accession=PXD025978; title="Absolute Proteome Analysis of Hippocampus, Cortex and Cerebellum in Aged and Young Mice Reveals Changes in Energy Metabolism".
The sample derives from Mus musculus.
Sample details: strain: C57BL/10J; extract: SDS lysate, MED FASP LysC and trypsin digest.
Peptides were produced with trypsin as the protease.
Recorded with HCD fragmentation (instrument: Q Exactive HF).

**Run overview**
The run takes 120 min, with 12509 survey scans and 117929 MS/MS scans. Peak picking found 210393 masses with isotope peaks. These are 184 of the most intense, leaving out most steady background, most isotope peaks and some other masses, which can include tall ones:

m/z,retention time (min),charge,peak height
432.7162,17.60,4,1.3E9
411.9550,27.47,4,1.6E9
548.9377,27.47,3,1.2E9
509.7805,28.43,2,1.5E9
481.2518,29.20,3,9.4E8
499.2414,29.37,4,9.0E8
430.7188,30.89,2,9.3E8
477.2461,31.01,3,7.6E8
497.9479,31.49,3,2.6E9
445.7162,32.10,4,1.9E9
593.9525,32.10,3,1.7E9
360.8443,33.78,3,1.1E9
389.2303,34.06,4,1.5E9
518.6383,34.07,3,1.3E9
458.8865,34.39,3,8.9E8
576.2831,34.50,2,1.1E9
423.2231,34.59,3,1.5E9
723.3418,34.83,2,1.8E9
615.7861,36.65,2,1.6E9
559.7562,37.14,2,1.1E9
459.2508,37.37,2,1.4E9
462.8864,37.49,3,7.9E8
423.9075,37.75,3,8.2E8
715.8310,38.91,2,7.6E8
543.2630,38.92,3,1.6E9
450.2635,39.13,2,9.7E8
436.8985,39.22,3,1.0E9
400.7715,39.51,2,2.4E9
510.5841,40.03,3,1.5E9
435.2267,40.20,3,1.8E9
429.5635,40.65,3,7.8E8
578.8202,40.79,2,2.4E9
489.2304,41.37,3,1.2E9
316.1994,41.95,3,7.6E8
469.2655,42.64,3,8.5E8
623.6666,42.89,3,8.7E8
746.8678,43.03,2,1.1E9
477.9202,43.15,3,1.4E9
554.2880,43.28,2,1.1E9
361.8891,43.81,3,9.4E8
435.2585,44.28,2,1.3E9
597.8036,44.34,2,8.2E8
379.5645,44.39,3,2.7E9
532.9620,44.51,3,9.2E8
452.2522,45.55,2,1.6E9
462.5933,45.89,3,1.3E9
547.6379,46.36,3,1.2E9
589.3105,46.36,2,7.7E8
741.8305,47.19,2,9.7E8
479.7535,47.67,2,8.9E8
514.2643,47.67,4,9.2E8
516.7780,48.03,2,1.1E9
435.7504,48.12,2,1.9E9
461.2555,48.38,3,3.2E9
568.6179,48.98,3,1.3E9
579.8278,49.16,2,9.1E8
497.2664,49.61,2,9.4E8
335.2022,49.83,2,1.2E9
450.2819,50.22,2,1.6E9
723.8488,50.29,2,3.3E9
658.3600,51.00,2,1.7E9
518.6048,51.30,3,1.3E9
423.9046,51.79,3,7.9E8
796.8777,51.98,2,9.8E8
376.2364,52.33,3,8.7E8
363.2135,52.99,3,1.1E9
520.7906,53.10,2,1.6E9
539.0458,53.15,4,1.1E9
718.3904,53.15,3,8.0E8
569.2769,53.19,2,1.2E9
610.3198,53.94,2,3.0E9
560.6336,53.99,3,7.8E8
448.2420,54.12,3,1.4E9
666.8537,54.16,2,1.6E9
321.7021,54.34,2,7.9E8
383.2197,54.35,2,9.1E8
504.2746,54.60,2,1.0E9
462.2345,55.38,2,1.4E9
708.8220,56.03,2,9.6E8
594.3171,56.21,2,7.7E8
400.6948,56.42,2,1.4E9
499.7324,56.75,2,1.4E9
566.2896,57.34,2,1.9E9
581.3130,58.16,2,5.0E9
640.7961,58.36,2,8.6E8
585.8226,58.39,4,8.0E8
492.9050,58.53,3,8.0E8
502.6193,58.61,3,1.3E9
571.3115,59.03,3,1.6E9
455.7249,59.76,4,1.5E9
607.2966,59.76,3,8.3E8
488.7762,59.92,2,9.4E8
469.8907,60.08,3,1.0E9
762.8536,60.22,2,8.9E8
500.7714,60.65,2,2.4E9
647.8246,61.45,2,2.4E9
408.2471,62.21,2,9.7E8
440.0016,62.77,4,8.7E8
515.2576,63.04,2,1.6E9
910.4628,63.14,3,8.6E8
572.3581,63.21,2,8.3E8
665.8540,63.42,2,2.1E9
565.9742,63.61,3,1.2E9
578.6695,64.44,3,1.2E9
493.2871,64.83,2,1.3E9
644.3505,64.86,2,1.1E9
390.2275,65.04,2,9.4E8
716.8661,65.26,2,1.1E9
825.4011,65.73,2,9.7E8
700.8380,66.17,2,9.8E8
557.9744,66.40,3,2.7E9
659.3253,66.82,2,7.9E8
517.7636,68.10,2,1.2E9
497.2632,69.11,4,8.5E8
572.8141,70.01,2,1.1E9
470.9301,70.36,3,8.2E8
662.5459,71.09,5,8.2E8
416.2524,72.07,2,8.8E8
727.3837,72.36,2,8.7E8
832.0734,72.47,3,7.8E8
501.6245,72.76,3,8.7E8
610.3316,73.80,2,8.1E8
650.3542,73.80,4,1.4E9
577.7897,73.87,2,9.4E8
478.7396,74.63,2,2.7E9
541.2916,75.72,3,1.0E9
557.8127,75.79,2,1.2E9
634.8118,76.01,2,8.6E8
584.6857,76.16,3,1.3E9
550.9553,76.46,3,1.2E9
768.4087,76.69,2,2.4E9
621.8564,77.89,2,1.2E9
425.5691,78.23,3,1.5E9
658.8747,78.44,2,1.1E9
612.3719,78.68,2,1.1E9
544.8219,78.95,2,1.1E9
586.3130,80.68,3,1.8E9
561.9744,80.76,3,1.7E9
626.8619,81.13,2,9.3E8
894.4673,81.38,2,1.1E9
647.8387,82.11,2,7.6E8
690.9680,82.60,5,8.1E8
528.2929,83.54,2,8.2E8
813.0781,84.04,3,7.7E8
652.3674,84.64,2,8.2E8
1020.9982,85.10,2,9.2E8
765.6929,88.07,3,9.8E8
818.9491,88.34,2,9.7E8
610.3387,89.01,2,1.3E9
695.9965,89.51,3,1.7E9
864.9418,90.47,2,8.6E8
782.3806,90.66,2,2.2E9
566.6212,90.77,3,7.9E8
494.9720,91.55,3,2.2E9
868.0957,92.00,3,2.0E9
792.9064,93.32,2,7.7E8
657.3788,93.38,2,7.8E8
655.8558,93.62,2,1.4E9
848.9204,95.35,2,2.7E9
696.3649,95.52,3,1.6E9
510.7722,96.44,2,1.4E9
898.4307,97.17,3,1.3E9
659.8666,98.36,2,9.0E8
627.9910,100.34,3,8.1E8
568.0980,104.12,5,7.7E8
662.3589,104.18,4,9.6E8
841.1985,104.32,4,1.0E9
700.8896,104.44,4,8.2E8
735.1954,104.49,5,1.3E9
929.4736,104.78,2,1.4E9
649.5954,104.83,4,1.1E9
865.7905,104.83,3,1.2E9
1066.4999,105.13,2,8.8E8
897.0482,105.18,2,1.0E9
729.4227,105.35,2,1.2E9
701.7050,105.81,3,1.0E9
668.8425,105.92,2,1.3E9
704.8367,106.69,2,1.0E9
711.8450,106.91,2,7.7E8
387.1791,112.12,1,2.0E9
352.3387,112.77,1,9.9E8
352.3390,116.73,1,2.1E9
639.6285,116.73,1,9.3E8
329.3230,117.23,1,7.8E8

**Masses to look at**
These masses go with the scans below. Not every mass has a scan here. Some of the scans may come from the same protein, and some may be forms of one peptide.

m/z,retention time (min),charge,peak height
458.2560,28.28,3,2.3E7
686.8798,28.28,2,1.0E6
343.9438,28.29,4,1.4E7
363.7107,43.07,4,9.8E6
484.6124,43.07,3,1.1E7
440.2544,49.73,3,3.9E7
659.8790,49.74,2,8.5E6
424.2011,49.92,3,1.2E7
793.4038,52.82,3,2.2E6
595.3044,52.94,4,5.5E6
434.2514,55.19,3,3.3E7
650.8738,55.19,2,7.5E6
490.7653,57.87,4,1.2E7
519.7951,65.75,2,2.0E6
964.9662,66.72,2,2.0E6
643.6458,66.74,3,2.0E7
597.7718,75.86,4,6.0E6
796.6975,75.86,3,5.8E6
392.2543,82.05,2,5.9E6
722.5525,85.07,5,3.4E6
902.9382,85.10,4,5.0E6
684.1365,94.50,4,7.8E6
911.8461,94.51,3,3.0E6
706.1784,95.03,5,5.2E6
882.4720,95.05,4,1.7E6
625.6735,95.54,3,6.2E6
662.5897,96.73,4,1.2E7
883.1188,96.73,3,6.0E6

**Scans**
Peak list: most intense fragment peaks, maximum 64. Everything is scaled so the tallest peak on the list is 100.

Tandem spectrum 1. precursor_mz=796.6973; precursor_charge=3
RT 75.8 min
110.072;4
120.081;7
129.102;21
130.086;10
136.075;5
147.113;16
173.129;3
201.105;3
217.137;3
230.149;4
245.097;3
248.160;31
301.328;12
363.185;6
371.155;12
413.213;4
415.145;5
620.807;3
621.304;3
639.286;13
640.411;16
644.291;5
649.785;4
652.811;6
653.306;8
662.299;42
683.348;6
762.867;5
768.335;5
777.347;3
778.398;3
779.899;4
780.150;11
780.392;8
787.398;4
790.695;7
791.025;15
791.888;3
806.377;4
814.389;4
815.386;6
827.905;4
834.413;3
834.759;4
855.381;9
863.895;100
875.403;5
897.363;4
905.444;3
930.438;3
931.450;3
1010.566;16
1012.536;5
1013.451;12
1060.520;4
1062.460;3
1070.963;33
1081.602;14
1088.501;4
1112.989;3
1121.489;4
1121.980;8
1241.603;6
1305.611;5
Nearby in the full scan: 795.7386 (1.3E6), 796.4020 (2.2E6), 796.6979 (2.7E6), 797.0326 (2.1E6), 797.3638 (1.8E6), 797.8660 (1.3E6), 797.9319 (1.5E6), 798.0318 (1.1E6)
Best match: RGYFDEEMNRILSDPSDDTK
Posterior probability: 99%
Source protein: Plectin (Plec, Q9QXS1)
Fragment annotation: {"120.081": "F immonium", "129.102": "y1-H2O", "130.086": "y1-NH3", "136.075": "Y immonium", "147.113": "y1", "230.149": "y2-H2O", "248.160": "y2", "363.185": "y3", "415.145": "internal DPSD", "639.286": "b5", "644.291": "y6-H2O", "649.785": "b10^2", "662.299": "y6", "762.867": "b12^2", "768.335": "b6", "790.695": "prec-H2O^3", "791.025": "prec-NH3^3", "806.377": "b13^2", "855.381": "b14-NH3^2", "863.895": "b14^2", "875.403": "y15^2", "897.363": "b7", "1013.451": "b17^2", "1062.460": "b18-NH3^2", "1070.963": "b18^2", "1121.489": "b19^2"}

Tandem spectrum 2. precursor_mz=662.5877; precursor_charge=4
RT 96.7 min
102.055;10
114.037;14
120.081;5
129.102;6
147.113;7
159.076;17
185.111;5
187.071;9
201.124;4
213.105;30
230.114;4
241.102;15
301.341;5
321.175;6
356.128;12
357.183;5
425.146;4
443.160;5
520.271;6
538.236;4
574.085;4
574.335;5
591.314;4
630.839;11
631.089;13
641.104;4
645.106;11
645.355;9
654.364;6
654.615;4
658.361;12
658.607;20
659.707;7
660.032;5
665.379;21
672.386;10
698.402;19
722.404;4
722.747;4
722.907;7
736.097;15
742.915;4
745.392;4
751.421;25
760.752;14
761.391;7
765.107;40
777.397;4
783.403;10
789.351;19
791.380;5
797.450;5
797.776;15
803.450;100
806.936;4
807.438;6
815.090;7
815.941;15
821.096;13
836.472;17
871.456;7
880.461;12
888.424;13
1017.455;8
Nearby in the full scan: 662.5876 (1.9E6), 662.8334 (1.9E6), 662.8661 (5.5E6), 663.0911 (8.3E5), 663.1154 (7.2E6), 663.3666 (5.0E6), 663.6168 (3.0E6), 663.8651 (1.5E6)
Best match: DALDRSMVEEGTGLRLLEAAAQSSK
Posterior probability: 99%
Source protein: Plectin (Plec, Q9QXS1)
Fragment annotation: {"102.055": "E immonium", "129.102": "y1-H2O", "147.113": "y1", "159.076": "a2", "187.071": "b2", "321.175": "y3", "520.271": "y5", "591.314": "y6", "672.386": "y13^2", "722.907": "y14^2", "742.915": "y15-NH3^2", "751.421": "y15^2", "783.403": "y22^3", "789.351": "b7", "791.380": "y8", "806.936": "y16-H2O^2", "807.438": "y16-H2O^2 M+1", "815.941": "y16^2", "821.096": "y23^3", "871.456": "y17-H2O^2", "880.461": "y17^2", "888.424": "b8", "1017.455": "b9"}

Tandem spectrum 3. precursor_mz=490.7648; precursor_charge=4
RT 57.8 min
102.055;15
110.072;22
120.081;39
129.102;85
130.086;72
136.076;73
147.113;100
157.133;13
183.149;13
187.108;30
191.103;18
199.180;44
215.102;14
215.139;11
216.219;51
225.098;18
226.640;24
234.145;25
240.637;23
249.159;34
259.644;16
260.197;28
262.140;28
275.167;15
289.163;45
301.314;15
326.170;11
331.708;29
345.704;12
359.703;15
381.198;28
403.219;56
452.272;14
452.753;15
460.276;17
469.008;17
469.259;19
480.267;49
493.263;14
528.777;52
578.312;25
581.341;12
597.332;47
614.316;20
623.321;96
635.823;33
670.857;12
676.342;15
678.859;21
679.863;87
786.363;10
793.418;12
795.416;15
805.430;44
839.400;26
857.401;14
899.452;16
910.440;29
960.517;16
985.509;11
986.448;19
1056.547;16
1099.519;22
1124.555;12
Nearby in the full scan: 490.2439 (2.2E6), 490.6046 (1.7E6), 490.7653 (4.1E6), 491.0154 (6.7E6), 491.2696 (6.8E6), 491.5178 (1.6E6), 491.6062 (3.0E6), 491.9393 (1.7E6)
Best match: SHRVPLDVAYARGYLDK
Posterior probability: 99%
Source protein: Plectin (Plec, Q9QXS1)
Fragment annotation: {"110.072": "H immonium", "129.102": "y1-H2O", "130.086": "y1-NH3", "136.076": "Y immonium", "147.113": "y1", "187.108": "internal DV-CO", "191.103": "b3^2", "215.102": "internal DV", "225.098": "b2", "240.637": "b4^2", "262.140": "y2", "289.163": "b5^2", "326.170": "internal PLD", "345.704": "b6^2", "381.198": "b3", "403.219": "b7^2", "452.272": "a4", "452.753": "b8^2", "469.008": "y16^4", "469.259": "y16^4 M+1", "480.267": "b4", "493.263": "y8^2", "528.777": "y9^2", "578.312": "y10^2", "635.823": "y11^2", "793.418": "b14^2", "805.430": "b7", "985.509": "y8", "1056.547": "y9"}

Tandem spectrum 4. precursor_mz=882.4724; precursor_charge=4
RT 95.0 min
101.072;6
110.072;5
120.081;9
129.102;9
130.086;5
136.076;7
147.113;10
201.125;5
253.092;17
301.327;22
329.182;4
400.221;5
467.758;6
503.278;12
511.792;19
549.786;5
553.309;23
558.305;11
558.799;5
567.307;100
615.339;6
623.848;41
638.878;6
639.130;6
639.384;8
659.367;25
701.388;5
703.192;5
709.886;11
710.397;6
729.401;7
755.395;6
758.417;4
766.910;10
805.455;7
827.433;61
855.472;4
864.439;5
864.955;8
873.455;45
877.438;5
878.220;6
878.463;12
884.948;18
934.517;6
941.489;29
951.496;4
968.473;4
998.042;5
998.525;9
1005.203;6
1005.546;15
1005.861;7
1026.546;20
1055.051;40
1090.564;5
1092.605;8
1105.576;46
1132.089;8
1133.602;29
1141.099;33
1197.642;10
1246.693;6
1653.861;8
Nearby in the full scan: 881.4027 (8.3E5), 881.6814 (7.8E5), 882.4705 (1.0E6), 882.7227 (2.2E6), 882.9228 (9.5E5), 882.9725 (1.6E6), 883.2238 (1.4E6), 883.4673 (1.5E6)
Best match: DHGIRLLEAQIATGGIIDPEESHRLPVEVAYK
Posterior probability: 90%
Source protein: Plectin (Plec, Q9QXS1)
Fragment annotation: {"101.072": "Q immonium", "110.072": "H immonium", "129.102": "y1-H2O", "130.086": "y1-NH3", "136.076": "Y immonium", "147.113": "y1", "253.092": "b2", "329.182": "internal TGGI", "467.758": "b8^2", "503.278": "b9^2", "558.305": "b10-H2O^2", "558.799": "b10-NH3^2", "567.307": "b10^2", "615.339": "b11-NH3^2", "623.848": "b11^2", "659.367": "b12^2", "709.886": "b13^2", "729.401": "b14-H2O^2", "766.910": "b15^2", "827.433": "y14^2", "878.220": "prec-NH3^4", "878.463": "prec-NH3^4 M+1", "884.948": "y15^2", "934.517": "b8", "941.489": "y16^2", "998.042": "y17^2", "1005.546": "b9", "1026.546": "y18^2", "1055.051": "y19^2", "1105.576": "y20^2", "1132.089": "y21-H2O^2", "1133.602": "b10", "1141.099": "y21^2", "1197.642": "y22^2", "1246.693": "b11", "1653.861": "y14"}

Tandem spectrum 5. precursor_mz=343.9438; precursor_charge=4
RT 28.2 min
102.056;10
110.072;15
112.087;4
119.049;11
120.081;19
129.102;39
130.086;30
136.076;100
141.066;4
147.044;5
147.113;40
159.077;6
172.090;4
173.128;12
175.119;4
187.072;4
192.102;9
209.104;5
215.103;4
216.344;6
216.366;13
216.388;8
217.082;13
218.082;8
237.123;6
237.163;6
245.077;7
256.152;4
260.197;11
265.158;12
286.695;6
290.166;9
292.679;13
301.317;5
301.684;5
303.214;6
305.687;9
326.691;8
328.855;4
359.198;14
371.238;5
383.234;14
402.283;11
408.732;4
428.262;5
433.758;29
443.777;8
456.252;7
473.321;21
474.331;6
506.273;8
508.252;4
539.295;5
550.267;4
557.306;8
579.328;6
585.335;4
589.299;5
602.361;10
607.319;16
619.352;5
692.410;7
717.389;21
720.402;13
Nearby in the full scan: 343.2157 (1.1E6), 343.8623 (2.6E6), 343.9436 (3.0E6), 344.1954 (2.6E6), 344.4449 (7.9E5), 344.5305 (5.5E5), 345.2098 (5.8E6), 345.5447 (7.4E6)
Best match: GERLTVDEAVRK
Posterior probability: 99%
Source protein: Plectin (Plec, Q9QXS1)
Fragment annotation: {"102.056": "E immonium", "112.087": "R-NH3 immonium", "129.102": "y1-H2O", "130.086": "y1-NH3", "147.113": "y1", "159.077": "a2", "172.090": "b3^2", "187.072": "b2", "237.163": "y4^2", "292.679": "y5-H2O^2", "301.684": "y5^2", "303.214": "y2", "359.198": "y6^2", "371.238": "internal RLT", "402.283": "y3", "408.732": "y7^2", "428.262": "a4", "456.252": "b4", "473.321": "y4", "539.295": "b5-H2O", "557.306": "b5", "585.335": "y5-NH3", "602.361": "y5", "717.389": "y6"}

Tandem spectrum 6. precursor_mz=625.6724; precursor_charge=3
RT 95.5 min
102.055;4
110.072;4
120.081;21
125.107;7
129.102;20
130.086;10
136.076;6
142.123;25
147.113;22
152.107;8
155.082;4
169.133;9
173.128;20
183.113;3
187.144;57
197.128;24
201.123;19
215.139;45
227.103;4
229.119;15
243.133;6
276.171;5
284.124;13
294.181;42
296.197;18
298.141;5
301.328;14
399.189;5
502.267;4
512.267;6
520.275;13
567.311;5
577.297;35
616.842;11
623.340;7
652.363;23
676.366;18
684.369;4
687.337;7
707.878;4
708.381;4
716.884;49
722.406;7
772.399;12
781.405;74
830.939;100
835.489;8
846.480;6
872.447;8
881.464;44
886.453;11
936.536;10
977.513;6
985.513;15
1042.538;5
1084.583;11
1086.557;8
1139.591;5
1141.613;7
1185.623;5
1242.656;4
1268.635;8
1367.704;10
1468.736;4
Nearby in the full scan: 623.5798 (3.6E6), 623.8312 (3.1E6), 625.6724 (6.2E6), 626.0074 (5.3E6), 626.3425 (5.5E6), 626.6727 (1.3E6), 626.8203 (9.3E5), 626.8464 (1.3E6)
Best match: LTVEEAVRMGIVGPEFK
Posterior probability: 99%
Source protein: Plectin (Plec, Q9QXS1)
Fragment annotation: {"102.055": "E immonium", "120.081": "F immonium", "129.102": "y1-H2O", "130.086": "y1-NH3", "147.113": "y1", "155.082": "internal GP", "173.128": "internal TV-CO", "183.113": "internal TV-H2O", "187.144": "a2", "197.128": "b2-H2O", "201.123": "internal TV", "215.139": "b2", "227.103": "internal PE", "229.119": "internal VE", "276.171": "y2-H2O", "284.124": "internal GPE", "294.181": "y2", "296.197": "b3-H2O", "502.267": "y4-H2O", "520.275": "y4", "567.311": "y10^2", "577.297": "y5", "616.842": "y11^2", "652.363": "y12^2", "676.366": "y6", "707.878": "y13-H2O^2", "708.381": "y13-H2O^2 M+1", "716.884": "y13^2", "772.399": "y14-H2O^2", "781.405": "y14^2", "830.939": "y15^2", "881.464": "y16^2", "977.513": "y9", "1086.557": "b10"}

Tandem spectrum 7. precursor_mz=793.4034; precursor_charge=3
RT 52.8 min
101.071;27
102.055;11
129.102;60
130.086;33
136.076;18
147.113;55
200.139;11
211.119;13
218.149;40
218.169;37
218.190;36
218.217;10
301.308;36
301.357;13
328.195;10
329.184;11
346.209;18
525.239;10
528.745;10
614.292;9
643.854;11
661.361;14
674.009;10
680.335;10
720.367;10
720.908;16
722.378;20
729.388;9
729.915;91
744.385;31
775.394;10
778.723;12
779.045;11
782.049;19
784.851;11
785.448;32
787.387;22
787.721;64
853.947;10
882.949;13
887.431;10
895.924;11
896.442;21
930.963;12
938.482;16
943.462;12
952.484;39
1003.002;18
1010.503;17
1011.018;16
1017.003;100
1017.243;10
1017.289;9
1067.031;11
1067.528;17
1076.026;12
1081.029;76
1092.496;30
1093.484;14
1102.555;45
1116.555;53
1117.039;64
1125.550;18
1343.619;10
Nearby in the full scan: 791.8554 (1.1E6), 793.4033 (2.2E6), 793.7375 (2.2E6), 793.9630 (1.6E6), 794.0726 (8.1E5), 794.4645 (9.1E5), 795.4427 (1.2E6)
Best match: ARQEEVYSELQARETLEQAK
Posterior probability: 90%
Source protein: Plectin (Plec, Q9QXS1)
Fragment annotation: {"101.071": "Q immonium", "102.055": "E immonium", "129.102": "y1-H2O", "130.086": "y1-NH3", "136.076": "Y immonium", "147.113": "y1", "200.139": "y2-H2O", "211.119": "b2-NH3", "218.149": "y2", "328.195": "y3-H2O", "329.184": "y3-NH3", "346.209": "y3", "614.292": "b5", "643.854": "y11^2", "787.387": "prec-H2O^3", "787.721": "prec-NH3^3", "882.949": "y15^2", "887.431": "b15-NH3^2", "895.924": "b15^2", "938.482": "y16-H2O^2", "943.462": "b16-H2O^2", "952.484": "b16^2", "1003.002": "y17-H2O^2", "1017.003": "b17^2", "1067.031": "y18-H2O^2", "1067.528": "y18-NH3^2", "1076.026": "y18^2", "1081.029": "b18^2", "1092.496": "b9", "1116.555": "b19^2"}

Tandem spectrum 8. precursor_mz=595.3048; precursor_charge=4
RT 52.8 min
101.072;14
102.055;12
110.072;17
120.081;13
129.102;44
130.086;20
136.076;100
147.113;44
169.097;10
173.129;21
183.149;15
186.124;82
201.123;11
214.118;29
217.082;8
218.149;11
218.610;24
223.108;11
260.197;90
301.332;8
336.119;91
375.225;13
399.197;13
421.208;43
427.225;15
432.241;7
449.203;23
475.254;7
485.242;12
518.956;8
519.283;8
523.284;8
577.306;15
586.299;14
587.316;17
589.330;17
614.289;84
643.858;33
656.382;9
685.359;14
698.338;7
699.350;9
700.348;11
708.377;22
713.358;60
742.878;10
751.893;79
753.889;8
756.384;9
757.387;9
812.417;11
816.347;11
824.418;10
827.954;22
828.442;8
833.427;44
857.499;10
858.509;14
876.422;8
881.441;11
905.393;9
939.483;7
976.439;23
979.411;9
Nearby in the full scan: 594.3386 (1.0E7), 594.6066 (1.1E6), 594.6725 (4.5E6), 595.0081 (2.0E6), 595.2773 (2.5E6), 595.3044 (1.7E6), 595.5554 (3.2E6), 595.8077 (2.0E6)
Same neutral mass as scan 7, in a different charge state and at about the same time. The peaks in common include that scan's b5, y1, y2 and y11^2.
Best match: ARQEEVYSELQARETLEQAK
Posterior probability: 99%
Source protein: Plectin (Plec, Q9QXS1)
Fragment annotation: {"101.072": "Q immonium", "102.055": "E immonium", "129.102": "y1-H2O", "130.086": "y1-NH3", "136.076": "Y immonium", "147.113": "y1", "201.123": "y2-NH3", "218.149": "y2", "475.254": "y4", "485.242": "b4", "523.284": "y9^2", "587.316": "y10^2", "614.289": "b5", "643.858": "y11^2", "685.359": "a6", "708.377": "y12^2", "713.358": "b6", "751.893": "y13^2", "824.418": "y14-H2O^2", "833.427": "y14^2", "876.422": "b7"}

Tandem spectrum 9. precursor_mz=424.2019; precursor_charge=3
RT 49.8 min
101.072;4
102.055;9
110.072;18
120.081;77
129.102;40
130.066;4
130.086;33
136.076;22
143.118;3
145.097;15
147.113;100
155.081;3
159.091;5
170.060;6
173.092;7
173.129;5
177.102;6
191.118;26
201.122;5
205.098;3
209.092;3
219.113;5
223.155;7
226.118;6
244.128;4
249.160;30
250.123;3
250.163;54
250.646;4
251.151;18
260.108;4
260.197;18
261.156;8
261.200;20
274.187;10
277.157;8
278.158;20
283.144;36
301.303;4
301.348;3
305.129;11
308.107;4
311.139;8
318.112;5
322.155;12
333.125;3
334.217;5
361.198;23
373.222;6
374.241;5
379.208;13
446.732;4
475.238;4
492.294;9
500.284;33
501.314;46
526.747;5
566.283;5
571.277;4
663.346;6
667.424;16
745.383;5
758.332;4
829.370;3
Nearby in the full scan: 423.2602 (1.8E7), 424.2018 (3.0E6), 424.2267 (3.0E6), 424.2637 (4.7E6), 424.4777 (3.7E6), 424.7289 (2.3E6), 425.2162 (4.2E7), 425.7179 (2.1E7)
Best match: AFCGFEDPRTK
Posterior probability: 99%
Source protein: Plectin (Plec, Q9QXS1)
Fragment annotation: {"102.055": "E immonium", "120.081": "F immonium", "129.102": "y1-H2O", "130.086": "y1-NH3", "147.113": "y1", "191.118": "a2", "219.113": "b2", "308.107": "internal FCG", "446.732": "y7^2", "475.238": "y8^2", "501.314": "y4", "526.747": "y9^2", "745.383": "y6"}

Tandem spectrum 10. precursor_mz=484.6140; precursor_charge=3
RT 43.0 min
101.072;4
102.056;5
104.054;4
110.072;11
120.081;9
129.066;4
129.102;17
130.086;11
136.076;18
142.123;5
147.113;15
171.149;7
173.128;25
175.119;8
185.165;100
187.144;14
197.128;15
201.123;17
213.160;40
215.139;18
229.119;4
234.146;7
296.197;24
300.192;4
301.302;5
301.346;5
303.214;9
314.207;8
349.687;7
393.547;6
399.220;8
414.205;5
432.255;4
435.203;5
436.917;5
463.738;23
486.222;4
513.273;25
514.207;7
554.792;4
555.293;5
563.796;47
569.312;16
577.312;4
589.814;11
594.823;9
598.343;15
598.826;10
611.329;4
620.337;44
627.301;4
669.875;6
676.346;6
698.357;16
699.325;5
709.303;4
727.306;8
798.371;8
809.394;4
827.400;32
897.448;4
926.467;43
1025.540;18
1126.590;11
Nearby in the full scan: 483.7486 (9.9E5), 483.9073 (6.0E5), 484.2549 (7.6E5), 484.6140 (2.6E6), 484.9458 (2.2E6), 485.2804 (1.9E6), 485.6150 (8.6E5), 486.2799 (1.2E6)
Best match: IVITVVEEHERK
Posterior probability: 99%
Source protein: Plectin (Plec, Q9QXS1)
Fragment annotation: {"102.056": "E immonium", "110.072": "H immonium", "129.102": "y1-H2O", "130.086": "y1-NH3", "147.113": "y1", "173.128": "internal TV-CO", "185.165": "a2", "187.144": "internal IT-CO", "197.128": "internal IT-H2O", "201.123": "internal TV", "213.160": "b2", "215.139": "internal IT", "229.119": "internal VE", "296.197": "internal VIT-H2O", "300.192": "internal TVV", "303.214": "y2", "314.207": "internal VIT", "349.687": "y5^2", "414.205": "y6^2", "432.255": "y3", "463.738": "y7^2", "513.273": "y8^2", "554.792": "y9-H2O^2", "555.293": "y9-H2O^2 M+1", "563.796": "y9^2", "569.312": "y4", "611.329": "y10-H2O^2", "620.337": "y10^2", "669.875": "y11^2", "698.357": "y5", "809.394": "y6-H2O", "827.400": "y6", "926.467": "y7", "1025.540": "y8", "1126.590": "y9"}

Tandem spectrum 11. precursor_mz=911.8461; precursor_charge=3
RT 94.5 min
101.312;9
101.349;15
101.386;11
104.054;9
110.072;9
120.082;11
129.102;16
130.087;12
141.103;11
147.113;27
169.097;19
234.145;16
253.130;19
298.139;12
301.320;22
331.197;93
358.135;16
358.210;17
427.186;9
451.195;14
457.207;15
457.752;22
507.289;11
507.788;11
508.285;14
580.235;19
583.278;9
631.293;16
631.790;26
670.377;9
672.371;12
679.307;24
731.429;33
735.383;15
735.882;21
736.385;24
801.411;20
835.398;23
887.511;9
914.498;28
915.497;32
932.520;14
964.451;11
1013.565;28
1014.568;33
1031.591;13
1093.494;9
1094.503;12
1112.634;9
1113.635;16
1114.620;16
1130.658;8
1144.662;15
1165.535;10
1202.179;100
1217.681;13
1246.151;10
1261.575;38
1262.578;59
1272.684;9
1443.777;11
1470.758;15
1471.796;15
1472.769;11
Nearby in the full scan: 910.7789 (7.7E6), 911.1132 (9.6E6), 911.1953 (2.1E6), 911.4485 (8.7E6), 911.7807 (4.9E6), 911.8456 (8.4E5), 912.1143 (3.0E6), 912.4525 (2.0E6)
Best match: GLIPREQGLRLLDAQLSTGGIVDPSK
Posterior probability: 60%
Source protein: Plectin (Plec, Q9QXS1), if the peptide is right
Fragment annotation: {"129.102": "y1-H2O", "130.087": "y1-NH3", "147.113": "y1", "234.145": "y2", "331.197": "y3", "731.429": "b13^2", "887.511": "b16^2", "1144.662": "b22^2", "1202.179": "b23^2", "1272.684": "y13"}

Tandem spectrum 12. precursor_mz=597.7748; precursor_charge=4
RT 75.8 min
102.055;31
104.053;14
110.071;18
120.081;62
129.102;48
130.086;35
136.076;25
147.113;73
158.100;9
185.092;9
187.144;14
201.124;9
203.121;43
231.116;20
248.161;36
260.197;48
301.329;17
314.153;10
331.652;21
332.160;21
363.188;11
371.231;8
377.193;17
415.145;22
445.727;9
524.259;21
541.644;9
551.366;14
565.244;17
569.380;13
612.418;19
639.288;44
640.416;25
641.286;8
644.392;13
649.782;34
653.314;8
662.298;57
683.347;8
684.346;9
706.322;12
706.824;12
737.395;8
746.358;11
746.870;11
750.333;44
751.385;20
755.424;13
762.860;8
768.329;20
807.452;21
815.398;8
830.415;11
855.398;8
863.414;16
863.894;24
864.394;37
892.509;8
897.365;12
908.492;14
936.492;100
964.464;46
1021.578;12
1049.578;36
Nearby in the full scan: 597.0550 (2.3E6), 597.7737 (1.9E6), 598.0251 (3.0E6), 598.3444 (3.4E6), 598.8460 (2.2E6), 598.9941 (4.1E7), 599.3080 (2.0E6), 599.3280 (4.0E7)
Same neutral mass as scan 1, in a different charge state and at about the same time. Shared peaks include scan 1's b7, b10^2, b12^2, b14^2, y1, y2, y3 and y6.
Best match: RGYFDEEMNRILSDPSDDTK
Posterior probability: 99%
Source protein: Plectin (Plec, Q9QXS1)
Fragment annotation: {"102.055": "E immonium", "104.053": "M immonium", "120.081": "F immonium", "129.102": "y1-H2O", "130.086": "y1-NH3", "136.076": "Y immonium", "147.113": "y1", "185.092": "internal PS", "201.124": "internal LS", "248.161": "y2", "331.652": "y6^2", "363.188": "y3", "377.193": "b3", "415.145": "internal DPSD", "524.259": "b4", "565.244": "y5", "639.288": "b5", "649.782": "b10^2", "662.298": "y6", "706.322": "b11^2", "706.824": "b11^2 M+1", "746.358": "y13^2", "762.860": "b12^2", "768.329": "b6", "863.894": "b14^2", "864.394": "b14^2 M+1", "897.365": "b7"}

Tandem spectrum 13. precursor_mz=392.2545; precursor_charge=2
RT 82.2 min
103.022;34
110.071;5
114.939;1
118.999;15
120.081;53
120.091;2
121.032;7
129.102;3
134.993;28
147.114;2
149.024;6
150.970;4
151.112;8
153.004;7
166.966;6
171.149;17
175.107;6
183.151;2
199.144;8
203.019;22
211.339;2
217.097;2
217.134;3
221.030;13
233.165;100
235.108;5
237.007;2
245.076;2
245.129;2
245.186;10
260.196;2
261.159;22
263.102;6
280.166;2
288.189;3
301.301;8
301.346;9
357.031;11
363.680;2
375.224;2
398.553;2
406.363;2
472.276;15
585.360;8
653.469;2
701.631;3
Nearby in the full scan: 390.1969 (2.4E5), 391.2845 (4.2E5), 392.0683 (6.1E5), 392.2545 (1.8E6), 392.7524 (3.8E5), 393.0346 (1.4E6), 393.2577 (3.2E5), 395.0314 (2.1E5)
Best match: VVILDPK
Posterior probability: 30%
Source protein: E3 ubiquitin-protein ligase TRIM56 (Trim56, Q80VI1), if the peptide is right
Fragment annotation: {"129.102": "y1-H2O", "147.114": "y1", "171.149": "a2", "199.144": "b2", "472.276": "y4", "585.360": "y5"}

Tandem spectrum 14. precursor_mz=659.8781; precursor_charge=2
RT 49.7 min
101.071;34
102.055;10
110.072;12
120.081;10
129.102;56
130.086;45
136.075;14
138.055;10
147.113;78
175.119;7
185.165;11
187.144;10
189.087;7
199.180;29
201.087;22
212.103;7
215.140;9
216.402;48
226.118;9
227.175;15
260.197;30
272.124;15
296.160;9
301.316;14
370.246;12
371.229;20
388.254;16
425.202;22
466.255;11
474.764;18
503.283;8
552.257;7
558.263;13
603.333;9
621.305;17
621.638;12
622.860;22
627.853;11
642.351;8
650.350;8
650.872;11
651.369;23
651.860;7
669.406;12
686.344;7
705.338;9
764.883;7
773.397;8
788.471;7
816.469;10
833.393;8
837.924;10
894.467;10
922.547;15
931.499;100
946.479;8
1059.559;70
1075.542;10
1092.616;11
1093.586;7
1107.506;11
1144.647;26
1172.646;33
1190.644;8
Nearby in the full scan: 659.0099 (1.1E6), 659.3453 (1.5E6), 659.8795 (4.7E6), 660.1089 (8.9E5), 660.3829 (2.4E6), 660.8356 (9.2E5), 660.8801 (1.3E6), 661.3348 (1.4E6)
Best match: ILSRAQFDQLK
Posterior probability: 99%
Source protein: Plectin (Plec, Q9QXS1)
Fragment annotation: {"101.071": "Q immonium", "120.081": "F immonium", "129.102": "y1-H2O", "130.086": "y1-NH3", "147.113": "y1", "199.180": "a2", "227.175": "b2", "260.197": "y2", "370.246": "y3-H2O", "371.229": "y3-NH3", "388.254": "y3", "466.255": "b8^2", "503.283": "y4", "603.333": "y10^2", "650.350": "y5", "650.872": "prec-H2O^2", "651.369": "prec-NH3^2", "669.406": "b6", "816.469": "b7", "931.499": "b8", "1059.559": "b9", "1075.542": "y9-NH3", "1144.647": "a10", "1172.646": "b10"}

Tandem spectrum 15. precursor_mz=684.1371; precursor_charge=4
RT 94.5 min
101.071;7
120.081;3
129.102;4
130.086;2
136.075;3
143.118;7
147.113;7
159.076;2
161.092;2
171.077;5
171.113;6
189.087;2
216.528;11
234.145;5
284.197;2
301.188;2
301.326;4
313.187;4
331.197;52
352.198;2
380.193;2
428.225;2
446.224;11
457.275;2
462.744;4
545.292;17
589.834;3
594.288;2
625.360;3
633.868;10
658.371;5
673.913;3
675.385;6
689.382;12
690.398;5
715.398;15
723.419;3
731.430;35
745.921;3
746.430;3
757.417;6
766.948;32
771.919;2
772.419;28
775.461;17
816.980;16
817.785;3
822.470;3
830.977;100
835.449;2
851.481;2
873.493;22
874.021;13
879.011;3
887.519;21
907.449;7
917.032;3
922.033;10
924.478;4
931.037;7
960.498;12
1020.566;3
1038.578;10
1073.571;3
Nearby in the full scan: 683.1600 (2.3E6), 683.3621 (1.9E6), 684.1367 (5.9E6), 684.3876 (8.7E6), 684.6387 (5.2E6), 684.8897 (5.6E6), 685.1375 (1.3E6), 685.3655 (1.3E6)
Best match: GLIPREQGLRLLDAQLSTGGIVDPSK
Posterior probability: 99%
Source protein: Plectin (Plec, Q9QXS1)
Fragment annotation: {"101.071": "Q immonium", "129.102": "y1-H2O", "130.086": "y1-NH3", "143.118": "a2", "147.113": "y1", "159.076": "internal TG", "161.092": "internal ST-CO", "171.077": "internal ST-H2O", "171.113": "b2", "189.087": "internal ST", "234.145": "y2", "284.197": "b3", "313.187": "y3-H2O", "331.197": "y3", "446.224": "y4", "545.292": "y5", "658.371": "y6", "673.913": "b12^2", "715.398": "y7", "731.430": "b13^2", "766.948": "b14^2", "772.419": "y8", "822.470": "b15-NH3^2", "830.977": "b15^2", "879.011": "b16-NH3^2", "887.519": "b16^2", "922.033": "b17-H2O^2", "931.037": "b17^2", "960.498": "y10", "1038.578": "b20^2"}

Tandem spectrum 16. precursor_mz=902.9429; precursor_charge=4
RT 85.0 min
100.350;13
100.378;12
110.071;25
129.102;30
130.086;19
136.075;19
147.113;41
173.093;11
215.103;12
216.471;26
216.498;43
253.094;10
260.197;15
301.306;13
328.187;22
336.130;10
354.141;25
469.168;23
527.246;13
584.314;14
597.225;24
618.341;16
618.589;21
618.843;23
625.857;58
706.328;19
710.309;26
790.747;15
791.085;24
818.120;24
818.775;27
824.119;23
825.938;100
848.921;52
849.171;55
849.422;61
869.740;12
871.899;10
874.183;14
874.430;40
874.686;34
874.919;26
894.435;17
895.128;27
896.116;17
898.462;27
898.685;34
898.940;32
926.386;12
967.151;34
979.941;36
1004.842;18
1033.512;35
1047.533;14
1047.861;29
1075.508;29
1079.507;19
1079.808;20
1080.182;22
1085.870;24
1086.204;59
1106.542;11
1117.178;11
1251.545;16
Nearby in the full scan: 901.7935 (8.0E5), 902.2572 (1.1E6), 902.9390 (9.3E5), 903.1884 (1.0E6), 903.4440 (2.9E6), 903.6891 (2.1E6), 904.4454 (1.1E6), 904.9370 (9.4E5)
Best match: DTHDQLSEPSEVRSYVDPSTDERLSYTQLLK
Posterior probability: 90%
Source protein: Plectin (Plec, Q9QXS1)
Fragment annotation: {"110.071": "H immonium", "129.102": "y1-H2O", "130.086": "y1-NH3", "136.075": "Y immonium", "147.113": "y1", "215.103": "internal VD", "253.094": "internal HD", "260.197": "y2", "336.130": "b3-H2O", "354.141": "b3", "469.168": "b4", "597.225": "b5", "625.857": "y10^2", "710.309": "b6", "790.747": "y20^3", "791.085": "y20^3 M+1", "825.938": "y14^2", "848.921": "y29^4", "849.171": "y29^4 M+1", "849.422": "y29^4 M+2", "874.183": "y30^4", "874.430": "y30^4 M+1", "874.686": "y30^4 M+2", "895.128": "y23^3", "898.685": "prec-NH3^4", "898.940": "prec-NH3^4 M+1", "926.386": "b8", "967.151": "y25^3", "979.941": "b17^2", "1004.842": "y26^3", "1047.533": "y27^3", "1047.861": "y27^3 M+1", "1079.507": "b28^3", "1085.870": "y28^3", "1086.204": "y28^3 M+1", "1117.178": "b29^3"}

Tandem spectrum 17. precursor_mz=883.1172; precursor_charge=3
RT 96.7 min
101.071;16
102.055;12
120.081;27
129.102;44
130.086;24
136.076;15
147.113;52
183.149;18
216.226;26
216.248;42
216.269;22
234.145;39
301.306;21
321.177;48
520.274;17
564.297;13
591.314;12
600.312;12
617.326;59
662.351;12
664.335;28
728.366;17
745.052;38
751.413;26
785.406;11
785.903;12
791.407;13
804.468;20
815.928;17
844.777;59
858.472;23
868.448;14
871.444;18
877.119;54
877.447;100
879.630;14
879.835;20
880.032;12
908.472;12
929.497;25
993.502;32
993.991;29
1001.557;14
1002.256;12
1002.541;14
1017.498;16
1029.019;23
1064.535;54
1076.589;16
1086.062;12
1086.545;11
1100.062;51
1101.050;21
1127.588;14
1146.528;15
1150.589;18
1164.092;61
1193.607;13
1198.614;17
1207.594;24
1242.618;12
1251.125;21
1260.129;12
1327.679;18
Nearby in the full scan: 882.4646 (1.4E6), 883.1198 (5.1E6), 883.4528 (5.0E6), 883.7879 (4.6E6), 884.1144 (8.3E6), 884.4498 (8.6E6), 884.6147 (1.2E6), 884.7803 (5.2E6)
The same neutral mass as scan 2, in a different charge state and at about the same time. The peaks in common include that scan's y1, y3, y5, y6, y15^2 and y16^2.
Best match: DALDRSMVEEGTGLRLLEAAAQSSK
Posterior probability: 90%
Source protein: Plectin (Plec, Q9QXS1)
Fragment annotation: {"101.071": "Q immonium", "102.055": "E immonium", "129.102": "y1-H2O", "130.086": "y1-NH3", "147.113": "y1", "234.145": "y2", "321.177": "y3", "520.274": "y5", "591.314": "y6", "662.351": "y7", "751.413": "y15^2", "815.928": "y16^2", "844.777": "y24^3", "871.444": "y17-H2O^2", "877.119": "prec-H2O^3", "877.447": "prec-NH3^3", "993.502": "b18^2", "1029.019": "b19^2", "1064.535": "b20^2", "1100.062": "b21^2", "1146.528": "b10", "1164.092": "b22^2", "1198.614": "b23-H2O^2", "1207.594": "b23^2", "1242.618": "b24-NH3^2", "1251.125": "b24^2"}

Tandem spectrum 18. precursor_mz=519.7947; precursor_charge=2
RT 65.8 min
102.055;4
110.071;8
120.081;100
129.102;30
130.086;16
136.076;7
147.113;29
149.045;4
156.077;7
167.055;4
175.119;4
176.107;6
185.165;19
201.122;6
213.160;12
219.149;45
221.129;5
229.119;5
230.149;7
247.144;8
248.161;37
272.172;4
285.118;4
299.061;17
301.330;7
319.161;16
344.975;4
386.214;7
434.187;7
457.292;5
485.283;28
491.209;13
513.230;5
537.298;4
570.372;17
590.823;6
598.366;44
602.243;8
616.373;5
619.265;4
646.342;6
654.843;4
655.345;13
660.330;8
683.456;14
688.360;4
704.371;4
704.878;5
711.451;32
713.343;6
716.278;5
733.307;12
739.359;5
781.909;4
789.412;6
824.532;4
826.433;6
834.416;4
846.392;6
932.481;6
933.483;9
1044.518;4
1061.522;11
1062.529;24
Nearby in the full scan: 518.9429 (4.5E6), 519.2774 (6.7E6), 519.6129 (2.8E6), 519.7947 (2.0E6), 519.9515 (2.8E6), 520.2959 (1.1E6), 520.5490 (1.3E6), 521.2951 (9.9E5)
Relative to scan 10, this peptide measures about 413.25 Da lighter. The peaks in common include scan 10's b2. Shifted by that mass: scan 10's y5 to 285.118 (y2 here), y7 to 513.230 (y4 here), y9 to 713.343 (y6 here).
Best match: IVITVVEEH
Posterior probability: 60%
Source protein: Plectin (Plec, Q9QXS1), if the peptide is right
Fragment annotation: {"102.055": "E immonium", "110.071": "H immonium", "156.077": "y1", "185.165": "a2", "213.160": "b2", "285.118": "y2", "513.230": "y4", "713.343": "y6", "826.433": "y7"}

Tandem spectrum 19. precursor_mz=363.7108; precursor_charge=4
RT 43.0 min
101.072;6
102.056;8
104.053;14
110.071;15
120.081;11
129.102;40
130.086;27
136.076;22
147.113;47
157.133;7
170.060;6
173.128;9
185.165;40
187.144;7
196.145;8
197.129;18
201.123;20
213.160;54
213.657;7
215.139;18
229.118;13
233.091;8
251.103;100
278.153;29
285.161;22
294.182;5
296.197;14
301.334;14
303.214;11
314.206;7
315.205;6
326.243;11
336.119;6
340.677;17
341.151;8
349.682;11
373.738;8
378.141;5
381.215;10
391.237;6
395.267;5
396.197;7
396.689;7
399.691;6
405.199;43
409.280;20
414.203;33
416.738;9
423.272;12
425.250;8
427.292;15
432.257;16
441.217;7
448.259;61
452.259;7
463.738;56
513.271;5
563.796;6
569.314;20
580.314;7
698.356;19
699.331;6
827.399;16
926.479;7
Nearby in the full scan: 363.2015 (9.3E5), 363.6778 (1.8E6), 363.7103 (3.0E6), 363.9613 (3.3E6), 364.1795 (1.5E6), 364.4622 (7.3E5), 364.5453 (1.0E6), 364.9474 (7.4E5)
Same neutral mass as scan 10, at another charge and at about the same time. The peaks in common include that scan's y4, y5, y5^2, y6, y6^2, y7^2, y8^2 and y9^2.
Best match: IVITVVEEHERK
Posterior probability: 99%
Source protein: Plectin (Plec, Q9QXS1)
Fragment annotation: {"102.056": "E immonium", "110.071": "H immonium", "129.102": "y1-H2O", "130.086": "y1-NH3", "147.113": "y1", "173.128": "internal TV-CO", "185.165": "a2", "187.144": "internal IT-CO", "197.129": "internal IT-H2O", "201.123": "internal TV", "213.160": "b2", "215.139": "internal IT", "229.118": "internal VE", "285.161": "y4^2", "296.197": "internal VIT-H2O", "303.214": "y2", "314.206": "internal VIT", "326.243": "b3", "340.677": "y5-H2O^2", "349.682": "y5^2", "405.199": "y6-H2O^2", "409.280": "b4-H2O", "414.203": "y6^2", "427.292": "b4", "432.257": "y3", "463.738": "y7^2", "513.271": "y8^2", "563.796": "y9^2", "569.314": "y4", "698.356": "y5", "827.399": "y6"}

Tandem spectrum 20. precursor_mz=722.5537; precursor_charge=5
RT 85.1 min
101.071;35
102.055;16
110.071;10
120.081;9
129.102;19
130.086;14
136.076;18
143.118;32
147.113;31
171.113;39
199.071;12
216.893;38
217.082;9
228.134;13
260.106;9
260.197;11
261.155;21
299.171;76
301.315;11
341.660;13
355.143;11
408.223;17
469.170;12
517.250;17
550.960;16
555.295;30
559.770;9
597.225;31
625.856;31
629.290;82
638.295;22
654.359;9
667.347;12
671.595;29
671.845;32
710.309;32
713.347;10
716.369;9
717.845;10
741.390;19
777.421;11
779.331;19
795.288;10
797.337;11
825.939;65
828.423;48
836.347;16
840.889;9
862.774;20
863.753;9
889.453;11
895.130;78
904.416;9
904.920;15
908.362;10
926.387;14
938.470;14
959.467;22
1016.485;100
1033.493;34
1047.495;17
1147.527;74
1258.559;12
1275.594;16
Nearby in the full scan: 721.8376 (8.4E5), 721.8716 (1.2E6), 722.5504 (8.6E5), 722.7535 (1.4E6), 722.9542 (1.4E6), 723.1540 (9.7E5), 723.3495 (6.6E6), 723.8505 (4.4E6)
Same neutral mass as scan 16, at another charge and at about the same time. Shared peaks include scan 16's b5, b6, b8, y1, y2, y10^2, y14^2 and y23^3.
Best match: DTHDQLSEPSEVRSYVDPSTDERLSYTQLLK
Posterior probability: 90%
Source protein: Plectin (Plec, Q9QXS1)
Fragment annotation: {"101.071": "Q immonium", "102.055": "E immonium", "110.071": "H immonium", "129.102": "y1-H2O", "130.086": "y1-NH3", "136.076": "Y immonium", "147.113": "y1", "199.071": "b2-H2O", "217.082": "b2", "260.197": "y2", "469.170": "b4", "550.960": "y14^3", "597.225": "b5", "625.856": "y10^2", "710.309": "b6", "779.331": "b7-H2O", "797.337": "b7", "825.939": "y14^2", "862.774": "y22^3", "895.130": "y23^3", "926.387": "b8"}

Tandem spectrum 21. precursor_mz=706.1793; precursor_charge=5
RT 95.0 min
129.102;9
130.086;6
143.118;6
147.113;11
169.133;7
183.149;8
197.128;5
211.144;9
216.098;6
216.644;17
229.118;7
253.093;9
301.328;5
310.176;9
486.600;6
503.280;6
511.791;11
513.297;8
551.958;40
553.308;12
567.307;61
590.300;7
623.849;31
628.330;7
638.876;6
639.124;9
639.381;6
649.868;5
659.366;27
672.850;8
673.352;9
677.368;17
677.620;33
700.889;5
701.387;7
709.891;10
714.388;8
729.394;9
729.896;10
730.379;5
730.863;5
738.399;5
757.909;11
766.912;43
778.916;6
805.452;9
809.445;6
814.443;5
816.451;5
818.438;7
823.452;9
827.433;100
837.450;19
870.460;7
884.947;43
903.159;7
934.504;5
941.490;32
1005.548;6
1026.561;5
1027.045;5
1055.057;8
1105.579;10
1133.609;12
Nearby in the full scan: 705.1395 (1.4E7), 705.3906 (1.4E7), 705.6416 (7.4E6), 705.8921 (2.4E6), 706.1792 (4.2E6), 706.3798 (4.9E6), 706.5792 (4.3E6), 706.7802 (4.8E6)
Same neutral mass as scan 4, at another charge and at about the same time. Shared peaks include that scan's b13^2, b15^2, y1, y14^2, y15^2, y16^2, y19^2 and y20^2.
Best match: DHGIRLLEAQIATGGIIDPEESHRLPVEVAYK
Posterior probability: 99%
Source protein: Plectin (Plec, Q9QXS1)
Fragment annotation: {"129.102": "y1-H2O", "130.086": "y1-NH3", "147.113": "y1", "169.133": "internal PV-CO", "183.149": "internal LP-CO", "197.128": "internal PV", "211.144": "internal LP", "216.098": "internal TGG", "229.118": "internal ID", "253.093": "b2", "310.176": "y2", "503.280": "b9^2", "551.958": "y14^3", "567.307": "b10^2", "590.300": "y15^3", "623.849": "b11^2", "649.868": "y11^2", "659.366": "b12^2", "700.889": "b13-H2O^2", "701.387": "b13-NH3^2", "709.891": "b13^2", "714.388": "y12^2", "729.394": "b14-H2O^2", "729.896": "b14-NH3^2", "738.399": "b14^2", "757.909": "b15-H2O^2", "766.912": "b15^2", "778.916": "y13^2", "814.443": "b16-H2O^2", "818.438": "y14-H2O^2", "823.452": "b16^2", "827.433": "y14^2", "870.460": "b24^3", "884.947": "y15^2", "934.504": "b8", "941.490": "y16^2", "1005.548": "b9", "1055.057": "y19^2", "1105.579": "y20^2", "1133.609": "b10"}

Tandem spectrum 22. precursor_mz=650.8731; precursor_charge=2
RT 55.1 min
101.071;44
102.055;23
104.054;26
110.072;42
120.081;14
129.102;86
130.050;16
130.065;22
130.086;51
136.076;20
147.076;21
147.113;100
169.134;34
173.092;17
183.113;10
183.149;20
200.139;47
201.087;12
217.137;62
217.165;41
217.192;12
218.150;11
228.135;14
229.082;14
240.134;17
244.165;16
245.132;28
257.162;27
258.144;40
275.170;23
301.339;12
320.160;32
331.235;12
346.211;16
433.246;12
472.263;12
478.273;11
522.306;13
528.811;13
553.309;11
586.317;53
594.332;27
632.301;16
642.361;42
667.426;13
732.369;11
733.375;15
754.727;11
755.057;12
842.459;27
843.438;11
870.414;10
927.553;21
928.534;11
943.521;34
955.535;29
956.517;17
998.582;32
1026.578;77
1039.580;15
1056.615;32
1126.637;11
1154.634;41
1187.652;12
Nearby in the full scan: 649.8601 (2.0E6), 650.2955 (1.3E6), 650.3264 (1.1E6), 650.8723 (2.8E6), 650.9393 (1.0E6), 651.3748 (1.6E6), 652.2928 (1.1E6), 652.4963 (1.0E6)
Best match: IMVDRINLAQK
Posterior probability: 99%
Source protein: Plectin (Plec, Q9QXS1)
Fragment annotation: {"101.071": "Q immonium", "104.054": "M immonium", "129.102": "y1-H2O", "130.086": "y1-NH3", "147.113": "y1", "200.139": "internal IN-CO", "217.137": "a2", "228.135": "internal IN", "245.132": "b2", "257.162": "y2-H2O", "258.144": "y2-NH3", "275.170": "y2", "346.211": "y3", "478.273": "b8^2", "528.811": "y9^2", "594.332": "y10^2", "642.361": "prec-NH3^2", "842.459": "b7", "955.535": "b8", "998.582": "a9", "1026.578": "b9", "1039.580": "y9-NH3", "1056.615": "y9", "1126.637": "a10", "1154.634": "b10", "1187.652": "y10"}

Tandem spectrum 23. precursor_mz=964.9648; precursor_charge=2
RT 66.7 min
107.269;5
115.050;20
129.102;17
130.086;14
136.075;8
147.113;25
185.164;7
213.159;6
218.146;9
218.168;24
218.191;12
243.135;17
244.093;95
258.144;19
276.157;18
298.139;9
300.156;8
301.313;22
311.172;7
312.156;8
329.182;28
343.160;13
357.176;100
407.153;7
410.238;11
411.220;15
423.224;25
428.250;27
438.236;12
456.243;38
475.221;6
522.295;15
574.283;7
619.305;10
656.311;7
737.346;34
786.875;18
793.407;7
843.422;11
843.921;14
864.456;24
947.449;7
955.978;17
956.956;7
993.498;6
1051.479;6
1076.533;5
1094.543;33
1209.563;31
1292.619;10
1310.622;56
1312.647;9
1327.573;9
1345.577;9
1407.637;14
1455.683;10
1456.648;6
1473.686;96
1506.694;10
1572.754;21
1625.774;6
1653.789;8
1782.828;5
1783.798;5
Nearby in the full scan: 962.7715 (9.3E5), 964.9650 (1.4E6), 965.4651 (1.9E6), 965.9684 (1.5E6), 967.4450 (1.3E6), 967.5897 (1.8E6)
Best match: GGELVYTDTEARDVFEK
Posterior probability: 99%
Source protein: Plectin (Plec, Q9QXS1)
Fragment annotation: {"115.050": "b2", "129.102": "y1-H2O", "130.086": "y1-NH3", "136.075": "Y immonium", "147.113": "y1", "185.164": "internal LV-CO", "213.159": "internal LV", "243.135": "internal EL", "244.093": "b3", "258.144": "y2-H2O", "276.157": "y2", "300.156": "internal GEL", "329.182": "a4", "357.176": "b4", "423.224": "y3", "428.250": "a5", "438.236": "b5-H2O", "456.243": "b5", "522.295": "y4", "619.305": "b6", "737.346": "y12^2", "786.875": "y13^2", "843.422": "y14^2", "843.921": "y14^2 M+1", "864.456": "y7", "993.498": "y8", "1076.533": "y9-H2O", "1094.543": "y9", "1209.563": "y10", "1292.619": "b12", "1310.622": "y11", "1407.637": "b13", "1455.683": "y12-H2O", "1456.648": "y12-NH3", "1473.686": "y12", "1506.694": "b14", "1572.754": "y13", "1625.774": "a15", "1653.789": "b15", "1782.828": "b16"}

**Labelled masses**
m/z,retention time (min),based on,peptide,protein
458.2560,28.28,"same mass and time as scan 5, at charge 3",GERLTVDEAVRK,Plec
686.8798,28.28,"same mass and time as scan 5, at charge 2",GERLTVDEAVRK,Plec
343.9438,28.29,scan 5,GERLTVDEAVRK,Plec
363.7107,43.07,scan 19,IVITVVEEHERK,Plec
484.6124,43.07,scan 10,IVITVVEEHERK,Plec
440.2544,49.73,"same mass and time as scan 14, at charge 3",ILSRAQFDQLK,Plec
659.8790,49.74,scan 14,ILSRAQFDQLK,Plec
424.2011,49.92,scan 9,AFCGFEDPRTK,Plec
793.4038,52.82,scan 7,ARQEEVYSELQARETLEQAK,Plec
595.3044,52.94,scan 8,ARQEEVYSELQARETLEQAK,Plec
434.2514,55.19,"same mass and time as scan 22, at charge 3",IMVDRINLAQK,Plec
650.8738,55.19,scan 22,IMVDRINLAQK,Plec
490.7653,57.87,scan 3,SHRVPLDVAYARGYLDK,Plec
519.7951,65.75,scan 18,IVITVVEEH (uncertain),"Plec, if the peptide is right"
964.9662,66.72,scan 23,GGELVYTDTEARDVFEK,Plec
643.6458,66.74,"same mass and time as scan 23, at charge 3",GGELVYTDTEARDVFEK,Plec
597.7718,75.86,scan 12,RGYFDEEMNRILSDPSDDTK,Plec
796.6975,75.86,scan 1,RGYFDEEMNRILSDPSDDTK,Plec
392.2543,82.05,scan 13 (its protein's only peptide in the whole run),VVILDPK (only a guess),"Trim56, if the peptide is right (rests on one peptide)"
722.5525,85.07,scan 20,DTHDQLSEPSEVRSYVDPSTDERLSYTQLLK,Plec
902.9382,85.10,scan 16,DTHDQLSEPSEVRSYVDPSTDERLSYTQLLK,Plec
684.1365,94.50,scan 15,GLIPREQGLRLLDAQLSTGGIVDPSK,Plec
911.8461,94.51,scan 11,GLIPREQGLRLLDAQLSTGGIVDPSK (uncertain),"Plec, if the peptide is right"
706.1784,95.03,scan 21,DHGIRLLEAQIATGGIIDPEESHRLPVEVAYK,Plec
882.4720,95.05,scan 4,DHGIRLLEAQIATGGIIDPEESHRLPVEVAYK,Plec
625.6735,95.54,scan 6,LTVEEAVRMGIVGPEFK,Plec
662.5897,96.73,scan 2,DALDRSMVEEGTGLRLLEAAAQSSK,Plec
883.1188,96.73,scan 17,DALDRSMVEEGTGLRLLEAAAQSSK,Plec

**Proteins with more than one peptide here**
- Scans 1, 2, 3, 4, 5, 6, 7, 8, 9, 10, 12, 14, 15, 16, 17, 19, 20, 21, 22 and 23: 14 peptides of Plectin (Plec, Q9QXS1). These scans cover residues 2976-2995, 3035-3051, 3102-3113, 3267-3309, 3363-3382, 3466-3476, 3883-3894, 3976-4006, 4129-4145, 4181-4212, 4488-4509 and 4592-4616 of its 4691 residues. Scans 11 and 18 may belong here too.